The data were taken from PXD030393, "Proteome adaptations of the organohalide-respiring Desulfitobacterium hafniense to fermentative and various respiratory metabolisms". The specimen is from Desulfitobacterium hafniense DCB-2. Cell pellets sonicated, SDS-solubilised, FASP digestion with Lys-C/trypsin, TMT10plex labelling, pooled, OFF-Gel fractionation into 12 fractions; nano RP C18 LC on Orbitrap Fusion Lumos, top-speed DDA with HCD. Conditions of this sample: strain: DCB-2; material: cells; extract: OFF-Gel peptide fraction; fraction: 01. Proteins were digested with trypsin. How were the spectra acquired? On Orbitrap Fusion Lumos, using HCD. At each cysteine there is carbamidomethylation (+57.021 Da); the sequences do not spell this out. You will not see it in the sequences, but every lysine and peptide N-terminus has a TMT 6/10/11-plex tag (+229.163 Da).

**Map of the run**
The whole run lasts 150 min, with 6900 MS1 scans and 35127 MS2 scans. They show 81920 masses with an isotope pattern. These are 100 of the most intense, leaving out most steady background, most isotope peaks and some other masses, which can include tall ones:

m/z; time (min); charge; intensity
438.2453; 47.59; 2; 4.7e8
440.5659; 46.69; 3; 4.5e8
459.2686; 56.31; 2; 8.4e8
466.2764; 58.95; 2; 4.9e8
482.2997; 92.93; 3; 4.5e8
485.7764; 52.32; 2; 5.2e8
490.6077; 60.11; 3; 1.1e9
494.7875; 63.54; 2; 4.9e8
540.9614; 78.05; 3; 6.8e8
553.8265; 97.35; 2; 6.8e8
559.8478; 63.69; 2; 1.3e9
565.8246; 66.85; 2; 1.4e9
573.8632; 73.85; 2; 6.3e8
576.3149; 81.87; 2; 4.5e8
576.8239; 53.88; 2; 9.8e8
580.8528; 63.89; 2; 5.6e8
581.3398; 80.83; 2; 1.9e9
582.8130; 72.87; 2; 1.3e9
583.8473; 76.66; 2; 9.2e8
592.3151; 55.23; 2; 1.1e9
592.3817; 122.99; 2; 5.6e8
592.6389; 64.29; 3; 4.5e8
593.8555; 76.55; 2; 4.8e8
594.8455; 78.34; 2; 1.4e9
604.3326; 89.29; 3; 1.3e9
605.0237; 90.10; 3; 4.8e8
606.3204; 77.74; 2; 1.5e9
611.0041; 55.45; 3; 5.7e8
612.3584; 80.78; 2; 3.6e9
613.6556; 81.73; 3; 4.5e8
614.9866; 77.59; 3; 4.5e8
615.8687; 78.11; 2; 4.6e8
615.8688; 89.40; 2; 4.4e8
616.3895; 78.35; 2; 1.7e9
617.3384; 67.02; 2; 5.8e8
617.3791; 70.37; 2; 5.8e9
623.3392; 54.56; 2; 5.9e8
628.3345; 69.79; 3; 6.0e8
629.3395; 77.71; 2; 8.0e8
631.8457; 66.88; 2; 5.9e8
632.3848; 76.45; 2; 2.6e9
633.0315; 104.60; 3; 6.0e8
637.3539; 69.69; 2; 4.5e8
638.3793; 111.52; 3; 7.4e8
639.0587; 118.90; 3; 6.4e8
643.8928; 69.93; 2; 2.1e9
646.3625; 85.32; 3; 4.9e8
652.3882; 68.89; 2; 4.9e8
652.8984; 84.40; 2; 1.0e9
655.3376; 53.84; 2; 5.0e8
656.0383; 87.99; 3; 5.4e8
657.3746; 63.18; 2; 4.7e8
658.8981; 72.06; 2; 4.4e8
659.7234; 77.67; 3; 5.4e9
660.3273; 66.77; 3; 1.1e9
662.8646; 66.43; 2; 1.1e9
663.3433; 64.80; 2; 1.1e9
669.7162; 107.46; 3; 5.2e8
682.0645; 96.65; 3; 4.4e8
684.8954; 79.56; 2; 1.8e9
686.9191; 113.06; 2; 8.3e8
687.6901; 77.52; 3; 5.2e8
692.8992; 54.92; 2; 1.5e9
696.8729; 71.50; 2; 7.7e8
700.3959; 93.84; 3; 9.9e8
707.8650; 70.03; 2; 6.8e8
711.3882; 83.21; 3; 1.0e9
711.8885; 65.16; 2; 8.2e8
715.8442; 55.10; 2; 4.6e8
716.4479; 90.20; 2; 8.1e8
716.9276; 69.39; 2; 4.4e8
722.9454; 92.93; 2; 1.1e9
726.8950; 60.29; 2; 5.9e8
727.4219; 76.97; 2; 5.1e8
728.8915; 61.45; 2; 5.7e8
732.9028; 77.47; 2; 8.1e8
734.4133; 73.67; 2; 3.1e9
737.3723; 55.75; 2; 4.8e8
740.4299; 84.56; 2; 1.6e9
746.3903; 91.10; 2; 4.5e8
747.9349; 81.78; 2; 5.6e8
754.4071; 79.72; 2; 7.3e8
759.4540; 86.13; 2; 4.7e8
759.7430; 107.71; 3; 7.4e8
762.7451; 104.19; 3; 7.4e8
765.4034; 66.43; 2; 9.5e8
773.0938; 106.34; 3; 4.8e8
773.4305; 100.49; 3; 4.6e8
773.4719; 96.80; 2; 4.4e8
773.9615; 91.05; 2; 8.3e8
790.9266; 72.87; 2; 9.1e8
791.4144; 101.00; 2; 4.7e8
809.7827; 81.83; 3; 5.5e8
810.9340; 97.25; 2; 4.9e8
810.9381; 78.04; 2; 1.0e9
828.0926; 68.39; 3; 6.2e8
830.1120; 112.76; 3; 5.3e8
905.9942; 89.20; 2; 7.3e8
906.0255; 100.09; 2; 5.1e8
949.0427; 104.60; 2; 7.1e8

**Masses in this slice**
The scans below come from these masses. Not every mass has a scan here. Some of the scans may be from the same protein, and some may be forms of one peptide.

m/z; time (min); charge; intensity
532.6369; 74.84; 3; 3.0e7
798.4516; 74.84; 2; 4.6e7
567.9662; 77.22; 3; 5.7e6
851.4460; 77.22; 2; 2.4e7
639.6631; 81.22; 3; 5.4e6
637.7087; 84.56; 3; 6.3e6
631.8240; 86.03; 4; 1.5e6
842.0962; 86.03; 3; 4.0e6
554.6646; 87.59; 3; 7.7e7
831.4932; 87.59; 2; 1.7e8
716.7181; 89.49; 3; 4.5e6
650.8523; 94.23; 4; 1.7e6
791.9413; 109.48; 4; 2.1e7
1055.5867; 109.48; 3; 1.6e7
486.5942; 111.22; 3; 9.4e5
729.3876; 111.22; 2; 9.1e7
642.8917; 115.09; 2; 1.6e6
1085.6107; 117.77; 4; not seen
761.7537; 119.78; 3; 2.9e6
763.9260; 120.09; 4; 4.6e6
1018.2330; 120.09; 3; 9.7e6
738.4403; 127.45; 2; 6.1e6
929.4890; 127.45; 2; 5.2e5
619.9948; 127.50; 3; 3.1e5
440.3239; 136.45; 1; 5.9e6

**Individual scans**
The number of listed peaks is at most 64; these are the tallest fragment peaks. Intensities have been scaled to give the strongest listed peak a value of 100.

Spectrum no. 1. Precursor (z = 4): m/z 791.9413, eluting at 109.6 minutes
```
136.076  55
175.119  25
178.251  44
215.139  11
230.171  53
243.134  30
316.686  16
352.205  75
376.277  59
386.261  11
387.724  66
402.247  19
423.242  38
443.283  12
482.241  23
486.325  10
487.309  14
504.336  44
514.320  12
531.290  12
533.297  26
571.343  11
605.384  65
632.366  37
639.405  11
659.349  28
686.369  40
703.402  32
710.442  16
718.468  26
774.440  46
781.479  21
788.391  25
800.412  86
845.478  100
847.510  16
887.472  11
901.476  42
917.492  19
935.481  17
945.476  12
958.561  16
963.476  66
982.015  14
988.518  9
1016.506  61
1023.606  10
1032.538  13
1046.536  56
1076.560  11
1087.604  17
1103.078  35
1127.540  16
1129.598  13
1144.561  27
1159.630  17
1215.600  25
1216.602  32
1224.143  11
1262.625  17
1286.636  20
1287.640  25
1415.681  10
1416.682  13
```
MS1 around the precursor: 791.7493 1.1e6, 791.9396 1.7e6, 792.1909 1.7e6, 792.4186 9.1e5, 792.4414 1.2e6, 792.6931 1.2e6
Candidate peptides: {"VNAGDNYIADVKDEELLELTQK": "near certain"}
Peak identities: imm Y = 136.08; cleaved tag = 230.17; y1 = 376.28; b2 = 443.28; a3 = 486.33; y2-17 = 487.31; y2 = 504.34; b3 = 514.32; b4 = 571.34; y3 = 605.38; b5 = 686.37; y4 = 718.47; b6 = 800.41; y5 = 847.51; b13^2 = 917.49; a7 = 935.48; b7 = 963.48; b14^2 = 982.02; b15^2 = 1046.54; b8 = 1076.56; b16^2 = 1103.08; b9-18 = 1129.60; b17^2 = 1159.63; b18^2 = 1224.14; b10 = 1262.63

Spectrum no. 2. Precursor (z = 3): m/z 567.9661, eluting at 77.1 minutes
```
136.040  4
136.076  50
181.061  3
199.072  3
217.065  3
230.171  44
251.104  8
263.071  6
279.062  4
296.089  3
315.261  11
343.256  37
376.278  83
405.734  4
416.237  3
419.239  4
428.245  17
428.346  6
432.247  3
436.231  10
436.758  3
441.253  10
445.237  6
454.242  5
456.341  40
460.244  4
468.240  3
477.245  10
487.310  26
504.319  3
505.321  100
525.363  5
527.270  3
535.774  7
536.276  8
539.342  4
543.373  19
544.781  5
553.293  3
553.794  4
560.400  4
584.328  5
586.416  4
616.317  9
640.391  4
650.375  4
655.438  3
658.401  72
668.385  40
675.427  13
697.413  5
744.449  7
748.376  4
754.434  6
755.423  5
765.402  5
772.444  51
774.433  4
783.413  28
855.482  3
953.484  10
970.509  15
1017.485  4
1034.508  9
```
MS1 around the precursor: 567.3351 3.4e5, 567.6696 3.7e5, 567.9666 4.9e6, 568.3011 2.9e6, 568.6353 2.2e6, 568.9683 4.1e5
Candidate peptides: {"LISDNM[+15.9949]DYEK": "near certain"}
Peak identities: imm Y = 136.08; cleaved tag = 230.17; internal M[+15.9949]D = 263.07; a1 = 315.26; b1 = 343.26; y1 = 376.28; a2 = 428.35; b2 = 456.34; y2-18 = 487.31; y2 = 505.32; b3-18 = 525.36; b3 = 543.37; b4-18 = 640.39; y3-18 = 650.38; b4 = 658.40; y3 = 668.39; a5 = 744.45; b5-18 = 754.43; b5-17 = 755.42; y4-18 = 765.40; b5 = 772.44; y4 = 783.41; b6-64 = 855.48; b7-64 = 970.51; b7-17 = 1017.49; b7 = 1034.51

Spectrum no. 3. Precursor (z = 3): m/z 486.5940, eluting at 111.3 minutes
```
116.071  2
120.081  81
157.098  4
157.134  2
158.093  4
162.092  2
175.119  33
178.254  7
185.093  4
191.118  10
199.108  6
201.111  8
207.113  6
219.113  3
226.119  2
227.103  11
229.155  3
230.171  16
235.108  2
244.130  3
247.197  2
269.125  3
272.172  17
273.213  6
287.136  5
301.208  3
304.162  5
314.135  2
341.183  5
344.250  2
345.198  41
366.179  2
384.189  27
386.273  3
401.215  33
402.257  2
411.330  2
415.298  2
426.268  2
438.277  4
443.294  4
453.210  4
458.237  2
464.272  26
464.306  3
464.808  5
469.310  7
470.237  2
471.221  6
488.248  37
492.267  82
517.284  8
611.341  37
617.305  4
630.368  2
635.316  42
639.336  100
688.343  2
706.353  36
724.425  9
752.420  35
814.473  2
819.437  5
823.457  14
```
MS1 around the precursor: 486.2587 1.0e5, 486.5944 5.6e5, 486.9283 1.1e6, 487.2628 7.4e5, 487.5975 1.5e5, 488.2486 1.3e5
Candidate peptides: {"DFFLAFSPER": "near certain"}
Peak identities: imm F = 120.08; internal SP-28 = 157.10; y1-17 = 158.09; y1 = 175.12; internal SP = 185.09; internal AF-28 = 191.12; internal PE-28 = 199.11; y3^2 = 201.11; internal FS-28 = 207.11; internal AF = 219.11; internal PE = 227.10; cleaved tag = 230.17; internal FS = 235.11; y2-17 = 287.14; y2 = 304.16; internal SPE = 314.14; b1 = 345.20; y3-17 = 384.19; y3 = 401.22; a2 = 464.27; y4-18 = 470.24; y4-17 = 471.22; y4 = 488.25; b2 = 492.27; a3 = 611.34; y5-18 = 617.31; y5 = 635.32; b3 = 639.34; y6-18 = 688.34; y6 = 706.35; a4 = 724.43; b4 = 752.42; y7 = 819.44; b5 = 823.46

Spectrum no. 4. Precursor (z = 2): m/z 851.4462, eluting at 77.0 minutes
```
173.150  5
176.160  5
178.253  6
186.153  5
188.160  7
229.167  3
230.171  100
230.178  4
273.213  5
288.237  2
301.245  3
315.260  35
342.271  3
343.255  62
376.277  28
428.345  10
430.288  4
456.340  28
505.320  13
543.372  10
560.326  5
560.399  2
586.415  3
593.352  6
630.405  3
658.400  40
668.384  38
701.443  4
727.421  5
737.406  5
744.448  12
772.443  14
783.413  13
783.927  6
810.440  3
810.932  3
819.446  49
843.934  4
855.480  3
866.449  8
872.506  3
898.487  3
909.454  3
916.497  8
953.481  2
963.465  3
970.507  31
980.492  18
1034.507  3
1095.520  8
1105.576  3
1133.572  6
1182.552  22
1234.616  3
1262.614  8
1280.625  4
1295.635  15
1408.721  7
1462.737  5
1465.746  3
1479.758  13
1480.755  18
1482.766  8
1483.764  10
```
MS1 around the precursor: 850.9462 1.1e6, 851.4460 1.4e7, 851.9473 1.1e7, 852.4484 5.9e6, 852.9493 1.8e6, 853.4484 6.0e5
Same neutral mass as scan 2, in a different charge state and at about the same time. Recurring here: that scan's b3, b4, b5, b7, y1, y2, y3 and y4.
Candidate peptides: {"LISDNM[+15.9949]DYEK": "near certain"}
Peak identities: cleaved tag = 230.17; a1 = 315.26; b1 = 343.26; y1 = 376.28; a2 = 428.35; b2 = 456.34; y2 = 505.32; b3 = 543.37; a4 = 630.41; b4 = 658.40; y3 = 668.38; a5 = 744.45; b5 = 772.44; y4 = 783.41; precursor-64^2 = 819.45; b6-64 = 855.48; y5-64 = 866.45; b7-64 = 970.51; y6-64 = 980.49; b7 = 1034.51; y7-64 = 1095.52; b8-64 = 1133.57; y8-64 = 1182.55; b9-64 = 1262.61; y9-64 = 1295.64

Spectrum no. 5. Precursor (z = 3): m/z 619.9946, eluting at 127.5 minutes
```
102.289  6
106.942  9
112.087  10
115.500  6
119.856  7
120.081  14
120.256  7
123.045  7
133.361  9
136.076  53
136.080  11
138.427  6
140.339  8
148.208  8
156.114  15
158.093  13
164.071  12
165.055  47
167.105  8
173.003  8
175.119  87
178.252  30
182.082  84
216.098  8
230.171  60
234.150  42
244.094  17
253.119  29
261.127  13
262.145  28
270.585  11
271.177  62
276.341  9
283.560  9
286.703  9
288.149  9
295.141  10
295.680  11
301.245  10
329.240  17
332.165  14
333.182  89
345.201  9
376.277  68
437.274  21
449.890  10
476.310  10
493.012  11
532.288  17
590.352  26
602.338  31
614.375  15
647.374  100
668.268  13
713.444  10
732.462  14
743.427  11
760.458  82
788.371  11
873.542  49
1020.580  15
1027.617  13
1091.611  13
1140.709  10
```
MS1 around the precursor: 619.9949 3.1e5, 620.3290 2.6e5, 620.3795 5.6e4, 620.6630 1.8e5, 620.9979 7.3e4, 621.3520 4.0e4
Candidate peptides: {"VFNGLLM[+15.9949]ALNEGTAY": "near certain"}
Peak identities: imm F = 120.08; imm Y = 136.08; y1-18 = 164.07; y1 = 182.08; cleaved tag = 230.17; y2 = 253.12; a1 = 301.25; b1 = 329.24; internal LM[+15.9949]A = 332.17; b2 = 476.31; b3 = 590.35; b4 = 647.37; a5 = 732.46; b5-17 = 743.43; b5 = 760.46; b6 = 873.54; b7 = 1020.58; b8-64 = 1027.62; b8 = 1091.61; b9-64 = 1140.71

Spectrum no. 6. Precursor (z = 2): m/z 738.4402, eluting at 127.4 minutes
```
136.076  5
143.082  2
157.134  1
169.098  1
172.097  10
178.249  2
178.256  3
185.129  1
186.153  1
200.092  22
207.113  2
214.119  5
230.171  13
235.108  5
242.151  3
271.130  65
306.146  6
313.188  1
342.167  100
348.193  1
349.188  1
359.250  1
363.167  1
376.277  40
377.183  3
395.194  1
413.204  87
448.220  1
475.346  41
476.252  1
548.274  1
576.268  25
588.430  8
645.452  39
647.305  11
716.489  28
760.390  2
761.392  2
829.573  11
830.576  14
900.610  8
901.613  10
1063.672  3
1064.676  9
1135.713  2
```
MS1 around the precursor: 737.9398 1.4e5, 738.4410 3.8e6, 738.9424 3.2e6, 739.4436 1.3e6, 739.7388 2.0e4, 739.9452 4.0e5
Candidate peptides: not identified

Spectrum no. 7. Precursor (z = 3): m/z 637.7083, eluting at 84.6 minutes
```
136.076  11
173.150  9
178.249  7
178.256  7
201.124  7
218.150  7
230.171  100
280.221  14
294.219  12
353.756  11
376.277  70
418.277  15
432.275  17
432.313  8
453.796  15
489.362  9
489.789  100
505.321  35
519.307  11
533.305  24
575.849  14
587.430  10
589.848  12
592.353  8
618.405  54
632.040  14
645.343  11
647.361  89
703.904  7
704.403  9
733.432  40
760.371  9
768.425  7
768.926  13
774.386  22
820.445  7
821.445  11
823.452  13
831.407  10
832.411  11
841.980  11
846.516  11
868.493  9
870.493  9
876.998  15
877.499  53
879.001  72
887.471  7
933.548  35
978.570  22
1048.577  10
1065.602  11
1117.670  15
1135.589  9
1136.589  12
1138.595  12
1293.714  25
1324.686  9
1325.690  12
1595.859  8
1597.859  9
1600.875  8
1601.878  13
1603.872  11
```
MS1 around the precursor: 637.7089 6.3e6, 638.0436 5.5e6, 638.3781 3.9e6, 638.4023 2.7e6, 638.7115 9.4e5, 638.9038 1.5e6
Candidate peptides: {"KFEDSLDLEK": "near certain"}
Peak identities: internal SL = 201.12; cleaved tag = 230.17; b1^2 = 294.22; y1 = 376.28; b3^2 = 432.28; b4^2 = 489.79; y2 = 505.32; b5^2 = 533.31; b1 = 587.43; b6^2 = 589.85; y3 = 618.41; b7^2 = 647.36; b8^2 = 703.90; b8^2 13C = 704.40; y4 = 733.43; b9^2 = 768.43; y5 = 846.52; y6 = 933.55; b4 = 978.57; y7 = 1048.58; b5 = 1065.60; b7 = 1293.71; y9 = 1324.69; y9 13C = 1325.69

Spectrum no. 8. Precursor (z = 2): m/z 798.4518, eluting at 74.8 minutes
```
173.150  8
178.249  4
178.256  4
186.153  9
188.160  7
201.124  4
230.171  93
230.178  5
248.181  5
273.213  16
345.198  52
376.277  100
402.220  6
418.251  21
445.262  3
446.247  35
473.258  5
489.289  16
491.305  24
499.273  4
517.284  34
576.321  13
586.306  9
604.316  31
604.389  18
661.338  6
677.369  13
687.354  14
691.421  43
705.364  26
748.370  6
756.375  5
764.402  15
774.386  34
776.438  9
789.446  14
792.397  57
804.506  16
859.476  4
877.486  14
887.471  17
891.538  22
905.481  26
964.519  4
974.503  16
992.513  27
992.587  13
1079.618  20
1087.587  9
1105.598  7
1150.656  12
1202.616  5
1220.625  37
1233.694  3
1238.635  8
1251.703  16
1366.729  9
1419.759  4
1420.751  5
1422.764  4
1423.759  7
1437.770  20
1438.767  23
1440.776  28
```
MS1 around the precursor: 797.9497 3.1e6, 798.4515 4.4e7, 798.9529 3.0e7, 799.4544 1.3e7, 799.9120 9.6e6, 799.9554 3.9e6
Candidate peptides: {"DTASTSISLDK": "near certain"}
Peak identities: internal SI = 201.12; cleaved tag = 230.17; b1 = 345.20; y1 = 376.28; a2 = 418.25; b2 = 446.25; a3 = 489.29; y2 = 491.31; b3-18 = 499.27; b3 = 517.28; a4 = 576.32; b4-18 = 586.31; b4 = 604.32; y3 = 604.39; a5 = 677.37; b5-18 = 687.35; y4 = 691.42; b5 = 705.36; a6 = 764.40; b6-18 = 774.39; precursor-18^2 = 789.45; b6 = 792.40; y5 = 804.51; a7 = 877.49; b7-18 = 887.47; y6 = 891.54; b7 = 905.48; a8 = 964.52; b8-18 = 974.50; b8 = 992.51; y7 = 992.59; y8 = 1079.62; b9-18 = 1087.59; b9 = 1105.60; y9 = 1150.66; b10-18 = 1202.62; b10 = 1220.63; y10-18 = 1233.69; y10 = 1251.70

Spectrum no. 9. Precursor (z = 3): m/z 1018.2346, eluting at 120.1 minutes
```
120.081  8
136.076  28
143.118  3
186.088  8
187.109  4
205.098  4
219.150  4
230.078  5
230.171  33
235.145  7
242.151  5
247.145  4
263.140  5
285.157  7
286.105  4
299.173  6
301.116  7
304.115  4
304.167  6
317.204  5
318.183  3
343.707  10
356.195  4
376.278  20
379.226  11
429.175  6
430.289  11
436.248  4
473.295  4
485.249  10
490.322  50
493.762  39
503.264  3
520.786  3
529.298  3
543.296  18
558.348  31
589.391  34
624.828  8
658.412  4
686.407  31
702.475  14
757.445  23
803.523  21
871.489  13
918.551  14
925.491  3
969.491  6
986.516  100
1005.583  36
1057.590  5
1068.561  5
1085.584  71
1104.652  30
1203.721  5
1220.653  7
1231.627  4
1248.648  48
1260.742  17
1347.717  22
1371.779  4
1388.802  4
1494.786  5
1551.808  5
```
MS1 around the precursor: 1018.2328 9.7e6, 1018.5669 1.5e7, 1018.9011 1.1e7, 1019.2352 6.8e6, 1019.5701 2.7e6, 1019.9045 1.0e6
Candidate peptides: {"SLQQANDVYVFGLQGVVSDTLVNK": "near certain"}
Peak identities: imm F = 120.08; imm Y = 136.08; internal AN = 186.09; internal VS = 187.11; internal FG = 205.10; internal VF-28 = 219.15; internal ND = 230.08; cleaved tag = 230.17; internal VY-28 = 235.15; internal LQ = 242.15; internal VF = 247.15; internal VY = 263.14; internal QGV = 285.16; internal SDT-18 = 286.11; internal GLQ = 299.17; internal AND = 301.12; internal SDT = 304.12; internal VFG = 304.17; b1 = 317.20; internal FGL = 318.18; internal GLQG = 356.20; y1 = 376.28; internal QAND = 429.18; b2 = 430.29; y2-17 = 473.30; y2 = 490.32; b3 = 558.35; y3 = 589.39; a4 = 658.41; b4 = 686.41; y4 = 702.48; b5 = 757.45; y5 = 803.52; b6 = 871.49; y6 = 918.55; b7-17 = 969.49; b7 = 986.52; y7 = 1005.58; a8 = 1057.59; b8-17 = 1068.56; b8 = 1085.58; y8 = 1104.65; y9 = 1203.72; a9 = 1220.65; b9-17 = 1231.63; b9 = 1248.65; y10 = 1260.74; b10 = 1347.72; y11-17 = 1371.78; y11 = 1388.80; b11 = 1494.79; b12 = 1551.81

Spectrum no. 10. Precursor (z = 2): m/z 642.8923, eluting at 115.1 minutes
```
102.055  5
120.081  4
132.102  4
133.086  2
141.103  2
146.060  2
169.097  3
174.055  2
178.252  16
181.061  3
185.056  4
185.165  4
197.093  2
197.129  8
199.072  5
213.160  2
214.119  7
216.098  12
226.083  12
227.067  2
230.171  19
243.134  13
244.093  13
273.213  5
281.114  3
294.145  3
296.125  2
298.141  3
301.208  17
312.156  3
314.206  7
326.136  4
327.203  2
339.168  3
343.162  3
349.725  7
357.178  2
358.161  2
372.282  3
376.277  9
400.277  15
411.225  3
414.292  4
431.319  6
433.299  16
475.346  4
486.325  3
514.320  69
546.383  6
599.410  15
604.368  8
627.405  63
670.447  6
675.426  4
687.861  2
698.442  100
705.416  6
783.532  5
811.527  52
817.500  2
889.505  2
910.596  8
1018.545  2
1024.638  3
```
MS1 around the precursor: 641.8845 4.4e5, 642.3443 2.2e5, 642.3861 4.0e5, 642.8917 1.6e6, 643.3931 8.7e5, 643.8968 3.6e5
Candidate peptides: {"AVNIALVNEL": "near certain"}
Peak identities: imm E = 102.06; y1 = 132.10; internal LV-28 = 185.17; internal LV = 213.16; internal VN = 214.12; internal NE-28 = 216.10; internal NE-18 = 226.08; cleaved tag = 230.17; y2-18 = 243.13; internal NE = 244.09; a1 = 273.21; b1 = 301.21; internal VNI = 327.20; internal VNE = 343.16; y3-18 = 357.18; y3-17 = 358.16; a2 = 372.28; b2 = 400.28; a3 = 486.33; b3 = 514.32; a4 = 599.41; b4 = 627.41; a5 = 670.45; b5 = 698.44; a6 = 783.53; b6 = 811.53; b7 = 910.60; b8 = 1024.64

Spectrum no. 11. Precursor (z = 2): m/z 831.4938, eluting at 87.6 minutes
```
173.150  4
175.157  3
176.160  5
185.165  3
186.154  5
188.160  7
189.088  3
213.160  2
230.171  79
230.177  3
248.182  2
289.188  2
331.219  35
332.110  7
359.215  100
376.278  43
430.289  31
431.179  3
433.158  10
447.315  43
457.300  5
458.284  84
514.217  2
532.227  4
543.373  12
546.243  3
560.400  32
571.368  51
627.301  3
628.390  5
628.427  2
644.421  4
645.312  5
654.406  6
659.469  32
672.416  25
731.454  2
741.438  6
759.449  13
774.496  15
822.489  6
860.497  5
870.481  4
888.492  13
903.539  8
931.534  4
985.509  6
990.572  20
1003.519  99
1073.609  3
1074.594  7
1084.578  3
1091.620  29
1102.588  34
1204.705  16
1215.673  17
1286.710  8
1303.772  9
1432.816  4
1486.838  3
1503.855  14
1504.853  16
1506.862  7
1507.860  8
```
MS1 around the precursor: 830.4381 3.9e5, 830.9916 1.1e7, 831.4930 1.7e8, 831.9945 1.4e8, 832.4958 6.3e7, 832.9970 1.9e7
Candidate peptides: {"EVITSEDVLAK": "near certain"}
Peak identities: internal VI-28 = 185.17; internal TS = 189.09; internal VI = 213.16; cleaved tag = 230.17; a1 = 331.22; internal SED = 332.11; b1 = 359.22; y1 = 376.28; a2 = 430.29; internal SEDV = 431.18; internal TSED = 433.16; y2 = 447.32; b2 = 458.28; a3 = 543.37; y3 = 560.40; b3 = 571.37; a4 = 644.42; b4-18 = 654.41; y4 = 659.47; b4 = 672.42; a5 = 731.45; b5-18 = 741.44; b5 = 759.45; y5 = 774.50; precursor-18^2 = 822.49; a6 = 860.50; b6-18 = 870.48; b6 = 888.49; y6 = 903.54; b7-18 = 985.51; y7 = 990.57; b7 = 1003.52; y8-18 = 1073.61; y8-17 = 1074.59; b8-18 = 1084.58; y8 = 1091.62; b8 = 1102.59; y9 = 1204.71; b9 = 1215.67; b10 = 1286.71; y10 = 1303.77

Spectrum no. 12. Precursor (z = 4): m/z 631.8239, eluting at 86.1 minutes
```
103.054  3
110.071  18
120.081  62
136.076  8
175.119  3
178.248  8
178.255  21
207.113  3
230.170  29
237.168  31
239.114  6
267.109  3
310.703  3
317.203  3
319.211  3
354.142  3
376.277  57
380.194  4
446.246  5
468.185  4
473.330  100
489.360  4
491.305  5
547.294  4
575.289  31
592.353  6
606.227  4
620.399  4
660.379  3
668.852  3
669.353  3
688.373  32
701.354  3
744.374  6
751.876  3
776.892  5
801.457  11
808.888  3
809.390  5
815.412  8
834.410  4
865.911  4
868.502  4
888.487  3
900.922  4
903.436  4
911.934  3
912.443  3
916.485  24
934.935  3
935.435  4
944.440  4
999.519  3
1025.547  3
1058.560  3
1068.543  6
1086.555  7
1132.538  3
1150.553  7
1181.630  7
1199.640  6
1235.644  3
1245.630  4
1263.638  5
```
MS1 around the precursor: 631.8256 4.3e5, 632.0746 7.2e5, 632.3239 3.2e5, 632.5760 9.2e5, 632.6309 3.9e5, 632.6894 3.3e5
Candidate peptides: {"SEELLDM[+15.9949]SIHTDNSSFPK": "near certain"}
Peak identities: imm H = 110.07; imm F = 120.08; cleaved tag = 230.17; y2^2 = 237.17; internal HT = 239.11; y3^2 = 310.70; b1 = 317.20; internal HTD = 354.14; y1 = 376.28; b2 = 446.25; internal HTDN = 468.19; y2 = 473.33; a3 = 547.29; b3 = 575.29; y3 = 620.40; a4 = 660.38; b4 = 688.37; b5 = 801.46; b12^2 = 808.89; b12^2 13C = 809.39; b13^2 = 865.91; a6 = 888.49; b14-17^2 = 900.92; b6 = 916.49; b7-64 = 999.52; b8-64 = 1086.56; b8-18 = 1132.54; b8 = 1150.55; b9-64 = 1199.64; a9 = 1235.64; b9-18 = 1245.63; b9 = 1263.64

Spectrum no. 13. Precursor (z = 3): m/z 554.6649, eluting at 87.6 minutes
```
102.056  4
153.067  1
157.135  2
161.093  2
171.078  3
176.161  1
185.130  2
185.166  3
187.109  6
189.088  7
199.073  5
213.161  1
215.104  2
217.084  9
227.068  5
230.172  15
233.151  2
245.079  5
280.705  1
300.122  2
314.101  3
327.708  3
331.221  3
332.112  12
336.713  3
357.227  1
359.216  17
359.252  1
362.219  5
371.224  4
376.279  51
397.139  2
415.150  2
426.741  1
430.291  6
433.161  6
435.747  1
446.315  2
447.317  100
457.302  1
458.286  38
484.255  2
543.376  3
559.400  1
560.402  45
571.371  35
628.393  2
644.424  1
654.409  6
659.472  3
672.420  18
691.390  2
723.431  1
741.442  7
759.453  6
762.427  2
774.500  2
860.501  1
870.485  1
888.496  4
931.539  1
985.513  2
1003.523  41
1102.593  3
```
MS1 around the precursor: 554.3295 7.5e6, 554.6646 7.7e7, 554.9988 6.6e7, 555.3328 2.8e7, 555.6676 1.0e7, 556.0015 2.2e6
Same neutral mass as scan 11, at another charge and at about the same time. The peaks in common include that scan's b6, b7, b8, y1, y2, y3, y4 and y5.
Candidate peptides: {"EVITSEDVLAK": "near certain"}
Peak identities: imm E = 102.06; internal LA-28 = 157.14; internal TS-28 = 161.09; internal TS-18 = 171.08; internal LA = 185.13; internal VI-28 = 185.17; internal DV-28 = 187.11; internal TS = 189.09; internal SE-18 = 199.07; internal VI = 213.16; internal DV = 215.10; internal SE = 217.08; internal ED-18 = 227.07; cleaved tag = 230.17; internal ED = 245.08; y3^2 = 280.71; internal SED-18 = 314.10; a1 = 331.22; internal SED = 332.11; b1 = 359.22; y1-17 = 359.25; y1 = 376.28; a2 = 430.29; internal TSED = 433.16; y2 = 447.32; b2 = 458.29; a3 = 543.38; y3 = 560.40; b3 = 571.37; a4 = 644.42; b4-18 = 654.41; y4 = 659.47; b4 = 672.42; b5-18 = 741.44; b5 = 759.45; y5 = 774.50; a6 = 860.50; b6-18 = 870.49; b6 = 888.50; b7-18 = 985.51; b7 = 1003.52; b8 = 1102.59

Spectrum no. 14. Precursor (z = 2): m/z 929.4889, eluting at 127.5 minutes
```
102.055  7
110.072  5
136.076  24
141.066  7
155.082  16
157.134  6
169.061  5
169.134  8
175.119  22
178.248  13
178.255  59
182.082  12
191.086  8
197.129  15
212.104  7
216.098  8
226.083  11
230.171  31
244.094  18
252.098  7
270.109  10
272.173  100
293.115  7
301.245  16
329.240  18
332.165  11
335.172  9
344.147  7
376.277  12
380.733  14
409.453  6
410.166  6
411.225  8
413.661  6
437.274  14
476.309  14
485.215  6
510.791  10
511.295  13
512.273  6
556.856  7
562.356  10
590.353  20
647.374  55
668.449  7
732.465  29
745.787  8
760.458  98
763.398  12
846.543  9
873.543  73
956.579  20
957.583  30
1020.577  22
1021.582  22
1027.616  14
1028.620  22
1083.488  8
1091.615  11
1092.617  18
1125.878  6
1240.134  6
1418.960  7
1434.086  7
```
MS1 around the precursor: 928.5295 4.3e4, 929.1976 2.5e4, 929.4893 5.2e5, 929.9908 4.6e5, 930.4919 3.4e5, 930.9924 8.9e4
The same neutral mass as scan 5, in a different charge state and at about the same time. Shared peaks include scan 5's b2, b3, b4, b5, b6, b7, b8 and y1.
Candidate peptides: {"VFNGLLM[+15.9949]ALNEGTAY": "near certain"}
Peak identities: imm E = 102.06; imm Y = 136.08; y1 = 182.08; cleaved tag = 230.17; a1 = 301.25; b1 = 329.24; internal LM[+15.9949]A = 332.17; b2 = 476.31; a3 = 562.36; b3 = 590.35; b4 = 647.37; a5 = 732.47; b5 = 760.46; b6 = 873.54; b7-64 = 956.58; b7 = 1020.58; b7 13C = 1021.58; b8-64 = 1027.62; b8 = 1091.62

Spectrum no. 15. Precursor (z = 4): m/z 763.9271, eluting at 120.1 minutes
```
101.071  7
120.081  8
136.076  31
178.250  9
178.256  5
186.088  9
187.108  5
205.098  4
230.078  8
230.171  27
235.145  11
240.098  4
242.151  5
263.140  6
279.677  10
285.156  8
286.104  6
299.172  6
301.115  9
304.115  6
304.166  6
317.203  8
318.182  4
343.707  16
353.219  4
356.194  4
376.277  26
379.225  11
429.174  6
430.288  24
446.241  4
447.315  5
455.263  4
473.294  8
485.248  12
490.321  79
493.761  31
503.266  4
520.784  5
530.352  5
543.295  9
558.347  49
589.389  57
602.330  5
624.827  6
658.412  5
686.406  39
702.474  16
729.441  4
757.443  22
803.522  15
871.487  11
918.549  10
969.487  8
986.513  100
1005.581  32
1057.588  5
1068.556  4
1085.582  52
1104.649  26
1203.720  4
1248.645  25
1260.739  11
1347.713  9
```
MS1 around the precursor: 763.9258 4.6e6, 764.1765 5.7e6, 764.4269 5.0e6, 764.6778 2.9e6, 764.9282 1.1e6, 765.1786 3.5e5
Same neutral mass as scan 9, in a different charge state and at about the same time. Shared peaks include scan 9's y3, y4, y5, y6, y7, y8, y9 and y10.
Candidate peptides: {"SLQQANDVYVFGLQGVVSDTLVNK": "near certain"}
Peak identities: imm Q = 101.07; imm F = 120.08; imm Y = 136.08; internal AN = 186.09; internal VS = 187.11; internal FG = 205.10; internal ND = 230.08; cleaved tag = 230.17; internal VY-28 = 235.15; internal LQ = 242.15; internal VY = 263.14; internal QGV = 285.16; internal SDT-18 = 286.10; internal GLQ = 299.17; internal AND = 301.12; internal SDT = 304.12; internal VFG = 304.17; b1 = 317.20; internal FGL = 318.18; internal GLQG = 356.19; y1 = 376.28; internal QAND = 429.17; b2 = 430.29; internal FGLQ = 446.24; y2-17 = 473.29; y2 = 490.32; a3 = 530.35; b3 = 558.35; y3 = 589.39; a4 = 658.41; b4 = 686.41; y4 = 702.47; b5 = 757.44; y5 = 803.52; b6 = 871.49; y6 = 918.55; b7-17 = 969.49; b7 = 986.51; y7 = 1005.58; a8 = 1057.59; b8-17 = 1068.56; b8 = 1085.58; y8 = 1104.65; y9 = 1203.72; b9 = 1248.65; y10 = 1260.74; b10 = 1347.71

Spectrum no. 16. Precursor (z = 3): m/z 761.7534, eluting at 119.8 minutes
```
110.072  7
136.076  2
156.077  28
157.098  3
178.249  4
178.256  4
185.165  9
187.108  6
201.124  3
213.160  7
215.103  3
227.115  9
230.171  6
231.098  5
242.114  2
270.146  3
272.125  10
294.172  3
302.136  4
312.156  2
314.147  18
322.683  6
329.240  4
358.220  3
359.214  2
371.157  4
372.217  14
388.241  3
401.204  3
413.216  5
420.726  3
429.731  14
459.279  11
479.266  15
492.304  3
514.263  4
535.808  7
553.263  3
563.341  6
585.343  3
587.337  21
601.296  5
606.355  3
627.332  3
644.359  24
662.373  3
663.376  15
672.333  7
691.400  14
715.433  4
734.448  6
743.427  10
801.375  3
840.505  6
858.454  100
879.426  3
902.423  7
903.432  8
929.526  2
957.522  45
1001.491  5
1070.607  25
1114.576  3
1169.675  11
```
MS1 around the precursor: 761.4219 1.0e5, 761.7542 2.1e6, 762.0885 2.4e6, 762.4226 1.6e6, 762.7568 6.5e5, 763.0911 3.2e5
Candidate peptides: {"GTAQGVDVLVIVTEASTVSAH": "near certain"}
Peak identities: imm H = 110.07; y1 = 156.08; internal GV = 157.10; internal VL-28 = 185.17; internal VS = 187.11; internal VT = 201.12; internal VL = 213.16; internal VD = 215.10; y2 = 227.12; cleaved tag = 230.17; internal TE = 231.10; internal GVD = 272.13; internal TEA = 302.14; y3 = 314.15; b2 = 388.24; internal VTEA = 401.20; y4 = 413.22; b3 = 459.28; y5 = 514.26; b4 = 587.34; y6 = 601.30; b5-17 = 627.33; b5 = 644.36; y7 = 672.33; a6 = 715.43; b6 = 743.43; y8 = 801.38; b7 = 858.45; y9 = 902.42; a8 = 929.53; b8 = 957.52; y10 = 1001.49; b9 = 1070.61; y11 = 1114.58; b10 = 1169.68

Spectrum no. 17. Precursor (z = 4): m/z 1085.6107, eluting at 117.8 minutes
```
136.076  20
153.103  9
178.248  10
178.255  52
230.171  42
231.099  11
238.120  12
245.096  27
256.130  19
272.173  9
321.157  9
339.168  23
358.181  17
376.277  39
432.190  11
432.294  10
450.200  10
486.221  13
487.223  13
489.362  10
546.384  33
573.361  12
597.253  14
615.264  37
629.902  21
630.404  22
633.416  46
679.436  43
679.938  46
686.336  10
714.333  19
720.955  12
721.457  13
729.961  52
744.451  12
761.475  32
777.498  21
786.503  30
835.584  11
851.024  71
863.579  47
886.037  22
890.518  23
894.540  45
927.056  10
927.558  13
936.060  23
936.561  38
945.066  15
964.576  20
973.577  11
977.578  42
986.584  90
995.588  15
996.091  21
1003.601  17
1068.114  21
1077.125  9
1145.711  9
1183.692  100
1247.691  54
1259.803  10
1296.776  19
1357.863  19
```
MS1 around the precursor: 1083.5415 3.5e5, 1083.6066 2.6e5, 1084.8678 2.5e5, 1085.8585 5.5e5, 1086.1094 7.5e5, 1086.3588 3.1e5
Candidate peptides: {"YLKPGQLVTLESTTYPGTTEEVILPM[+15.9949]LEQSGLK": "near certain"}
Peak identities: imm Y = 136.08; cleaved tag = 230.17; internal TE = 231.10; internal PGT-18 = 238.12; internal PM[+15.9949] = 245.10; internal PGT = 256.13; internal LPM[+15.9949] = 358.18; y1 = 376.28; b3^2 = 432.29; internal PGTTE = 486.22; internal PM[+15.9949]LE = 487.22; y2 = 489.36; y3 = 546.38; b6^2 = 573.36; internal PGTTEE = 615.26; b7^2 = 629.90; b7^2 13C = 630.40; y4 = 633.42; b8^2 = 679.44; b8^2 13C = 679.94; b9-18^2 = 720.96; b9-18^2 13C = 721.46; b9^2 = 729.96; y5-17 = 744.45; y5 = 761.48; b10-18^2 = 777.50; b10^2 = 786.50; a3 = 835.58; b11^2 = 851.02; b3 = 863.58; y6 = 890.52; b12^2 = 894.54; b13-18^2 = 936.06; b13-18^2 13C = 936.56; b13^2 = 945.07; y7-17 = 986.58; b14^2 = 995.59; b14^2 13C = 996.09; y7 = 1003.60; b15-18^2 = 1068.11; b15^2 = 1077.13; b6 = 1145.71; y9-64 = 1183.69; y9 = 1247.69; y10-64 = 1296.78; b8 = 1357.86

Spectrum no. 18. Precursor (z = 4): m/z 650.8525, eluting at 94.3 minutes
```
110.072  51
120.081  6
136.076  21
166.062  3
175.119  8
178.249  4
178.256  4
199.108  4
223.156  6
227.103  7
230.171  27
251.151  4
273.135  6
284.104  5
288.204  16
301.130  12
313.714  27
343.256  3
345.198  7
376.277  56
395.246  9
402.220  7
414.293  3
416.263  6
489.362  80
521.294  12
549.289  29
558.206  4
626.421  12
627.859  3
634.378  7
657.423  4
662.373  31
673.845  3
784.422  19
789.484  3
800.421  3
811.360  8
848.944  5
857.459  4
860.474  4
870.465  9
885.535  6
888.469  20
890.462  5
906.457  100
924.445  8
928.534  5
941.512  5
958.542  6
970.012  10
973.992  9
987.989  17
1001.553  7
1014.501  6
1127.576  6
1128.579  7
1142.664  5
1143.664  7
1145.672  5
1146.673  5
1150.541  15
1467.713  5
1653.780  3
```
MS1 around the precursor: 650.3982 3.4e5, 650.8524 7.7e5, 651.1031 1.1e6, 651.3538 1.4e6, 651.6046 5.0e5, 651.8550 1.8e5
Candidate peptides: {"DGFLPEIPRPTDEDYHLK": "near certain"}
Peak identities: imm H = 110.07; imm F = 120.08; imm Y = 136.08; internal PT = 199.11; internal HL-28 = 223.16; internal PE = 227.10; cleaved tag = 230.17; internal HL = 251.15; internal YH-28 = 273.14; internal YH = 301.13; y3^2 = 313.71; b1 = 345.20; y1 = 376.28; y4^2 = 395.25; b2 = 402.22; y2 = 489.36; a3 = 521.29; b3 = 549.29; internal PTDED = 558.21; y3 = 626.42; b9^2 = 627.86; a4 = 634.38; b4 = 662.37; y9^2 = 673.85; b12^2 = 784.42; y4 = 789.48; y11^2 = 800.42; b13^2 = 848.94; a6 = 860.47; b6-18 = 870.47; b6 = 888.47; b14^2 = 906.46; y14^2 = 970.01; b15^2 = 987.99; b7 = 1001.55

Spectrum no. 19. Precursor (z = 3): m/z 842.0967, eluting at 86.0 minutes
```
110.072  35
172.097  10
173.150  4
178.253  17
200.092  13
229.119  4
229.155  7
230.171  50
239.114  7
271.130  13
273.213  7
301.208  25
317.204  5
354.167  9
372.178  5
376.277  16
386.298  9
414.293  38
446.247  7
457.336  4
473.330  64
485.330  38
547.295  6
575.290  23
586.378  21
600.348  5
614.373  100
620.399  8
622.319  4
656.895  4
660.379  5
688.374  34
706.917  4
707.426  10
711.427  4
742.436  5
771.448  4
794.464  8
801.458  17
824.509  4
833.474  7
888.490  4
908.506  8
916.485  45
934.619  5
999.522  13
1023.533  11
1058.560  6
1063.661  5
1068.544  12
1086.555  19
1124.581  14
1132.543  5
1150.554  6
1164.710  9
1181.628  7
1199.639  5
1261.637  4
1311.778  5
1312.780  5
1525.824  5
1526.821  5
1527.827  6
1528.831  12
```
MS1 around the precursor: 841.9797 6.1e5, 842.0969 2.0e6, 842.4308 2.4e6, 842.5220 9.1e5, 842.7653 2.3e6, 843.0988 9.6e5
The same neutral mass as scan 12, at another charge and at about the same time. Shared peaks include that scan's b3, b4, b5, b6, b8, y1, y2 and y3.
Candidate peptides: {"SEELLDM[+15.9949]SIHTDNSSFPK": "near certain"}
Peak identities: imm H = 110.07; cleaved tag = 230.17; b1 = 317.20; internal EEL-18 = 354.17; internal EEL = 372.18; y1 = 376.28; b2 = 446.25; y2 = 473.33; a3 = 547.30; b3 = 575.29; y3 = 620.40; y9-18^2 = 622.32; a4 = 660.38; b4 = 688.37; y4 = 707.43; y5 = 794.46; b5 = 801.46; a6 = 888.49; y6 = 908.51; b6 = 916.49; b7-64 = 999.52; y7 = 1023.53; b8-64 = 1086.56; y8 = 1124.58; b8-18 = 1132.54; b8 = 1150.55; b9-64 = 1199.64; y9 = 1261.64

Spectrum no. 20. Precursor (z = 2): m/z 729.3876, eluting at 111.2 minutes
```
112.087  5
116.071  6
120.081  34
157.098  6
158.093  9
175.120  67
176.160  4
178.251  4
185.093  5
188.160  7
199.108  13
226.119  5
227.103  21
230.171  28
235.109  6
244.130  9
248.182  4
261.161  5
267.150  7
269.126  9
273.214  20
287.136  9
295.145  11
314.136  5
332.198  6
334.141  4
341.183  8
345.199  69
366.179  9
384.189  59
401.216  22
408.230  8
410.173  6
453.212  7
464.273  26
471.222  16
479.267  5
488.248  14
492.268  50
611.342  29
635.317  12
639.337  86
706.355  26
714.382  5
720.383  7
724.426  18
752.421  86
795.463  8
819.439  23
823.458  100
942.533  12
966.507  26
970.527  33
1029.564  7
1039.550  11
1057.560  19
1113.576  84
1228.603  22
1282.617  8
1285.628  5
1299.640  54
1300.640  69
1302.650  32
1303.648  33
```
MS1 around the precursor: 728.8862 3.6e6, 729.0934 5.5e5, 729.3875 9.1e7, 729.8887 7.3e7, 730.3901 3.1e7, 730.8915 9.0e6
The same neutral mass as scan 3, at another charge and at about the same time. Shared peaks include scan 3's b4, b5, y1, y3, y4, y5, y6 and y7.
Candidate peptides: {"DFFLAFSPER": "near certain"}
Peak identities: imm R-17 = 112.09; imm F = 120.08; internal SP-28 = 157.10; y1-17 = 158.09; y1 = 175.12; internal SP = 185.09; internal PE-28 = 199.11; internal PE = 227.10; cleaved tag = 230.17; internal FS = 235.11; internal FL = 261.16; internal FF-28 = 267.15; y2-17 = 287.14; internal FF = 295.15; internal SPE = 314.14; internal FLA = 332.20; b1 = 345.20; y3-17 = 384.19; y3 = 401.22; internal FFL = 408.23; a2 = 464.27; y4-17 = 471.22; internal FFLA = 479.27; y4 = 488.25; b2 = 492.27; a3 = 611.34; y5 = 635.32; b3 = 639.34; y6 = 706.36; precursor-18^2 = 720.38; a4 = 724.43; b4 = 752.42; a5 = 795.46; y7 = 819.44; b5 = 823.46; a6 = 942.53; y8 = 966.51; b6 = 970.53; a7 = 1029.56; b7-18 = 1039.55; b7 = 1057.56; y9 = 1113.58

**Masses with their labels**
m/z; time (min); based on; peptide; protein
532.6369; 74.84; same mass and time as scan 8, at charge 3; DTASTSISLDK; Ig domain protein group 2 domain protein (B8FWI0)
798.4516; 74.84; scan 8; DTASTSISLDK; Ig domain protein group 2 domain protein (B8FWI0)
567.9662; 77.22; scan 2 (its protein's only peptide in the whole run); LISDNM[+15.9949]DYEK; atpB (rests on one peptide)
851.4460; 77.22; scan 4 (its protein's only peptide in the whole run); LISDNM[+15.9949]DYEK; atpB (rests on one peptide)
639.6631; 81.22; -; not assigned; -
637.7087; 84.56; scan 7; KFEDSLDLEK; Ig domain protein group 2 domain protein (B8FWI0)
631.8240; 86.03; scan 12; SEELLDM[+15.9949]SIHTDNSSFPK; Cobyrinic acid ac-diamide synthase (B8FXA4)
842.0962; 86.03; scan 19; SEELLDM[+15.9949]SIHTDNSSFPK; Cobyrinic acid ac-diamide synthase (B8FXA4)
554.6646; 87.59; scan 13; EVITSEDVLAK; Nucleotide sugar dehydrogenase (B8FWK7)
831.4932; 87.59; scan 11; EVITSEDVLAK; Nucleotide sugar dehydrogenase (B8FWK7)
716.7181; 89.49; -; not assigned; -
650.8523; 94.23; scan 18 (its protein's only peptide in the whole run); DGFLPEIPRPTDEDYHLK; Adenylyltransferase (B8FU63) (rests on one peptide)
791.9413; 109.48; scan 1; VNAGDNYIADVKDEELLELTQK; Nucleotide sugar dehydrogenase (B8FWK7)
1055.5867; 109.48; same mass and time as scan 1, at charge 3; VNAGDNYIADVKDEELLELTQK; Nucleotide sugar dehydrogenase (B8FWK7)
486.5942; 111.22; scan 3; DFFLAFSPER; Nucleotide sugar dehydrogenase (B8FWK7)
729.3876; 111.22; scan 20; DFFLAFSPER; Nucleotide sugar dehydrogenase (B8FWK7)
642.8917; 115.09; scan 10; AVNIALVNEL; Nucleotide sugar dehydrogenase (B8FWK7)
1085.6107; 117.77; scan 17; YLKPGQLVTLESTTYPGTTEEVILPM[+15.9949]LEQSGLK; Nucleotide sugar dehydrogenase (B8FWK7)
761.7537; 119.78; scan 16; GTAQGVDVLVIVTEASTVSAH; Cobyrinic acid ac-diamide synthase (B8FXA4)
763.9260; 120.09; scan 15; SLQQANDVYVFGLQGVVSDTLVNK; Ig domain protein group 2 domain protein (B8FWI0)
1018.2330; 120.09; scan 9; SLQQANDVYVFGLQGVVSDTLVNK; Ig domain protein group 2 domain protein (B8FWI0)
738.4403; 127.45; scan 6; not assigned; -
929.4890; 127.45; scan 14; VFNGLLM[+15.9949]ALNEGTAY; Ig domain protein group 2 domain protein (B8FWI0)
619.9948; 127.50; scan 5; VFNGLLM[+15.9949]ALNEGTAY; Ig domain protein group 2 domain protein (B8FWI0)
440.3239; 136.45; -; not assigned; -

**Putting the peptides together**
- Scans 1, 3, 10, 11, 13, 17 and 20: 5 peptides of Nucleotide sugar dehydrogenase (Dhaf_4504, B8FWK7). These scans cover residues 6-16, 65-86, 133-165, 169-178 and 238-247 of its 451 residues.
- Scans 5, 7, 8, 9, 14 and 15: 4 peptides of Ig domain protein group 2 domain protein (Dhaf_4476, B8FWI0). These scans cover residues 28-38, 77-91, 489-498 and 543-566 of its 570 residues.
- Scans 12, 16 and 19: 2 peptides of Cobyrinic acid ac-diamide synthase (Dhaf_2799, B8FXA4). These scans cover residues 149-169 and 218-235 of its 255 residues.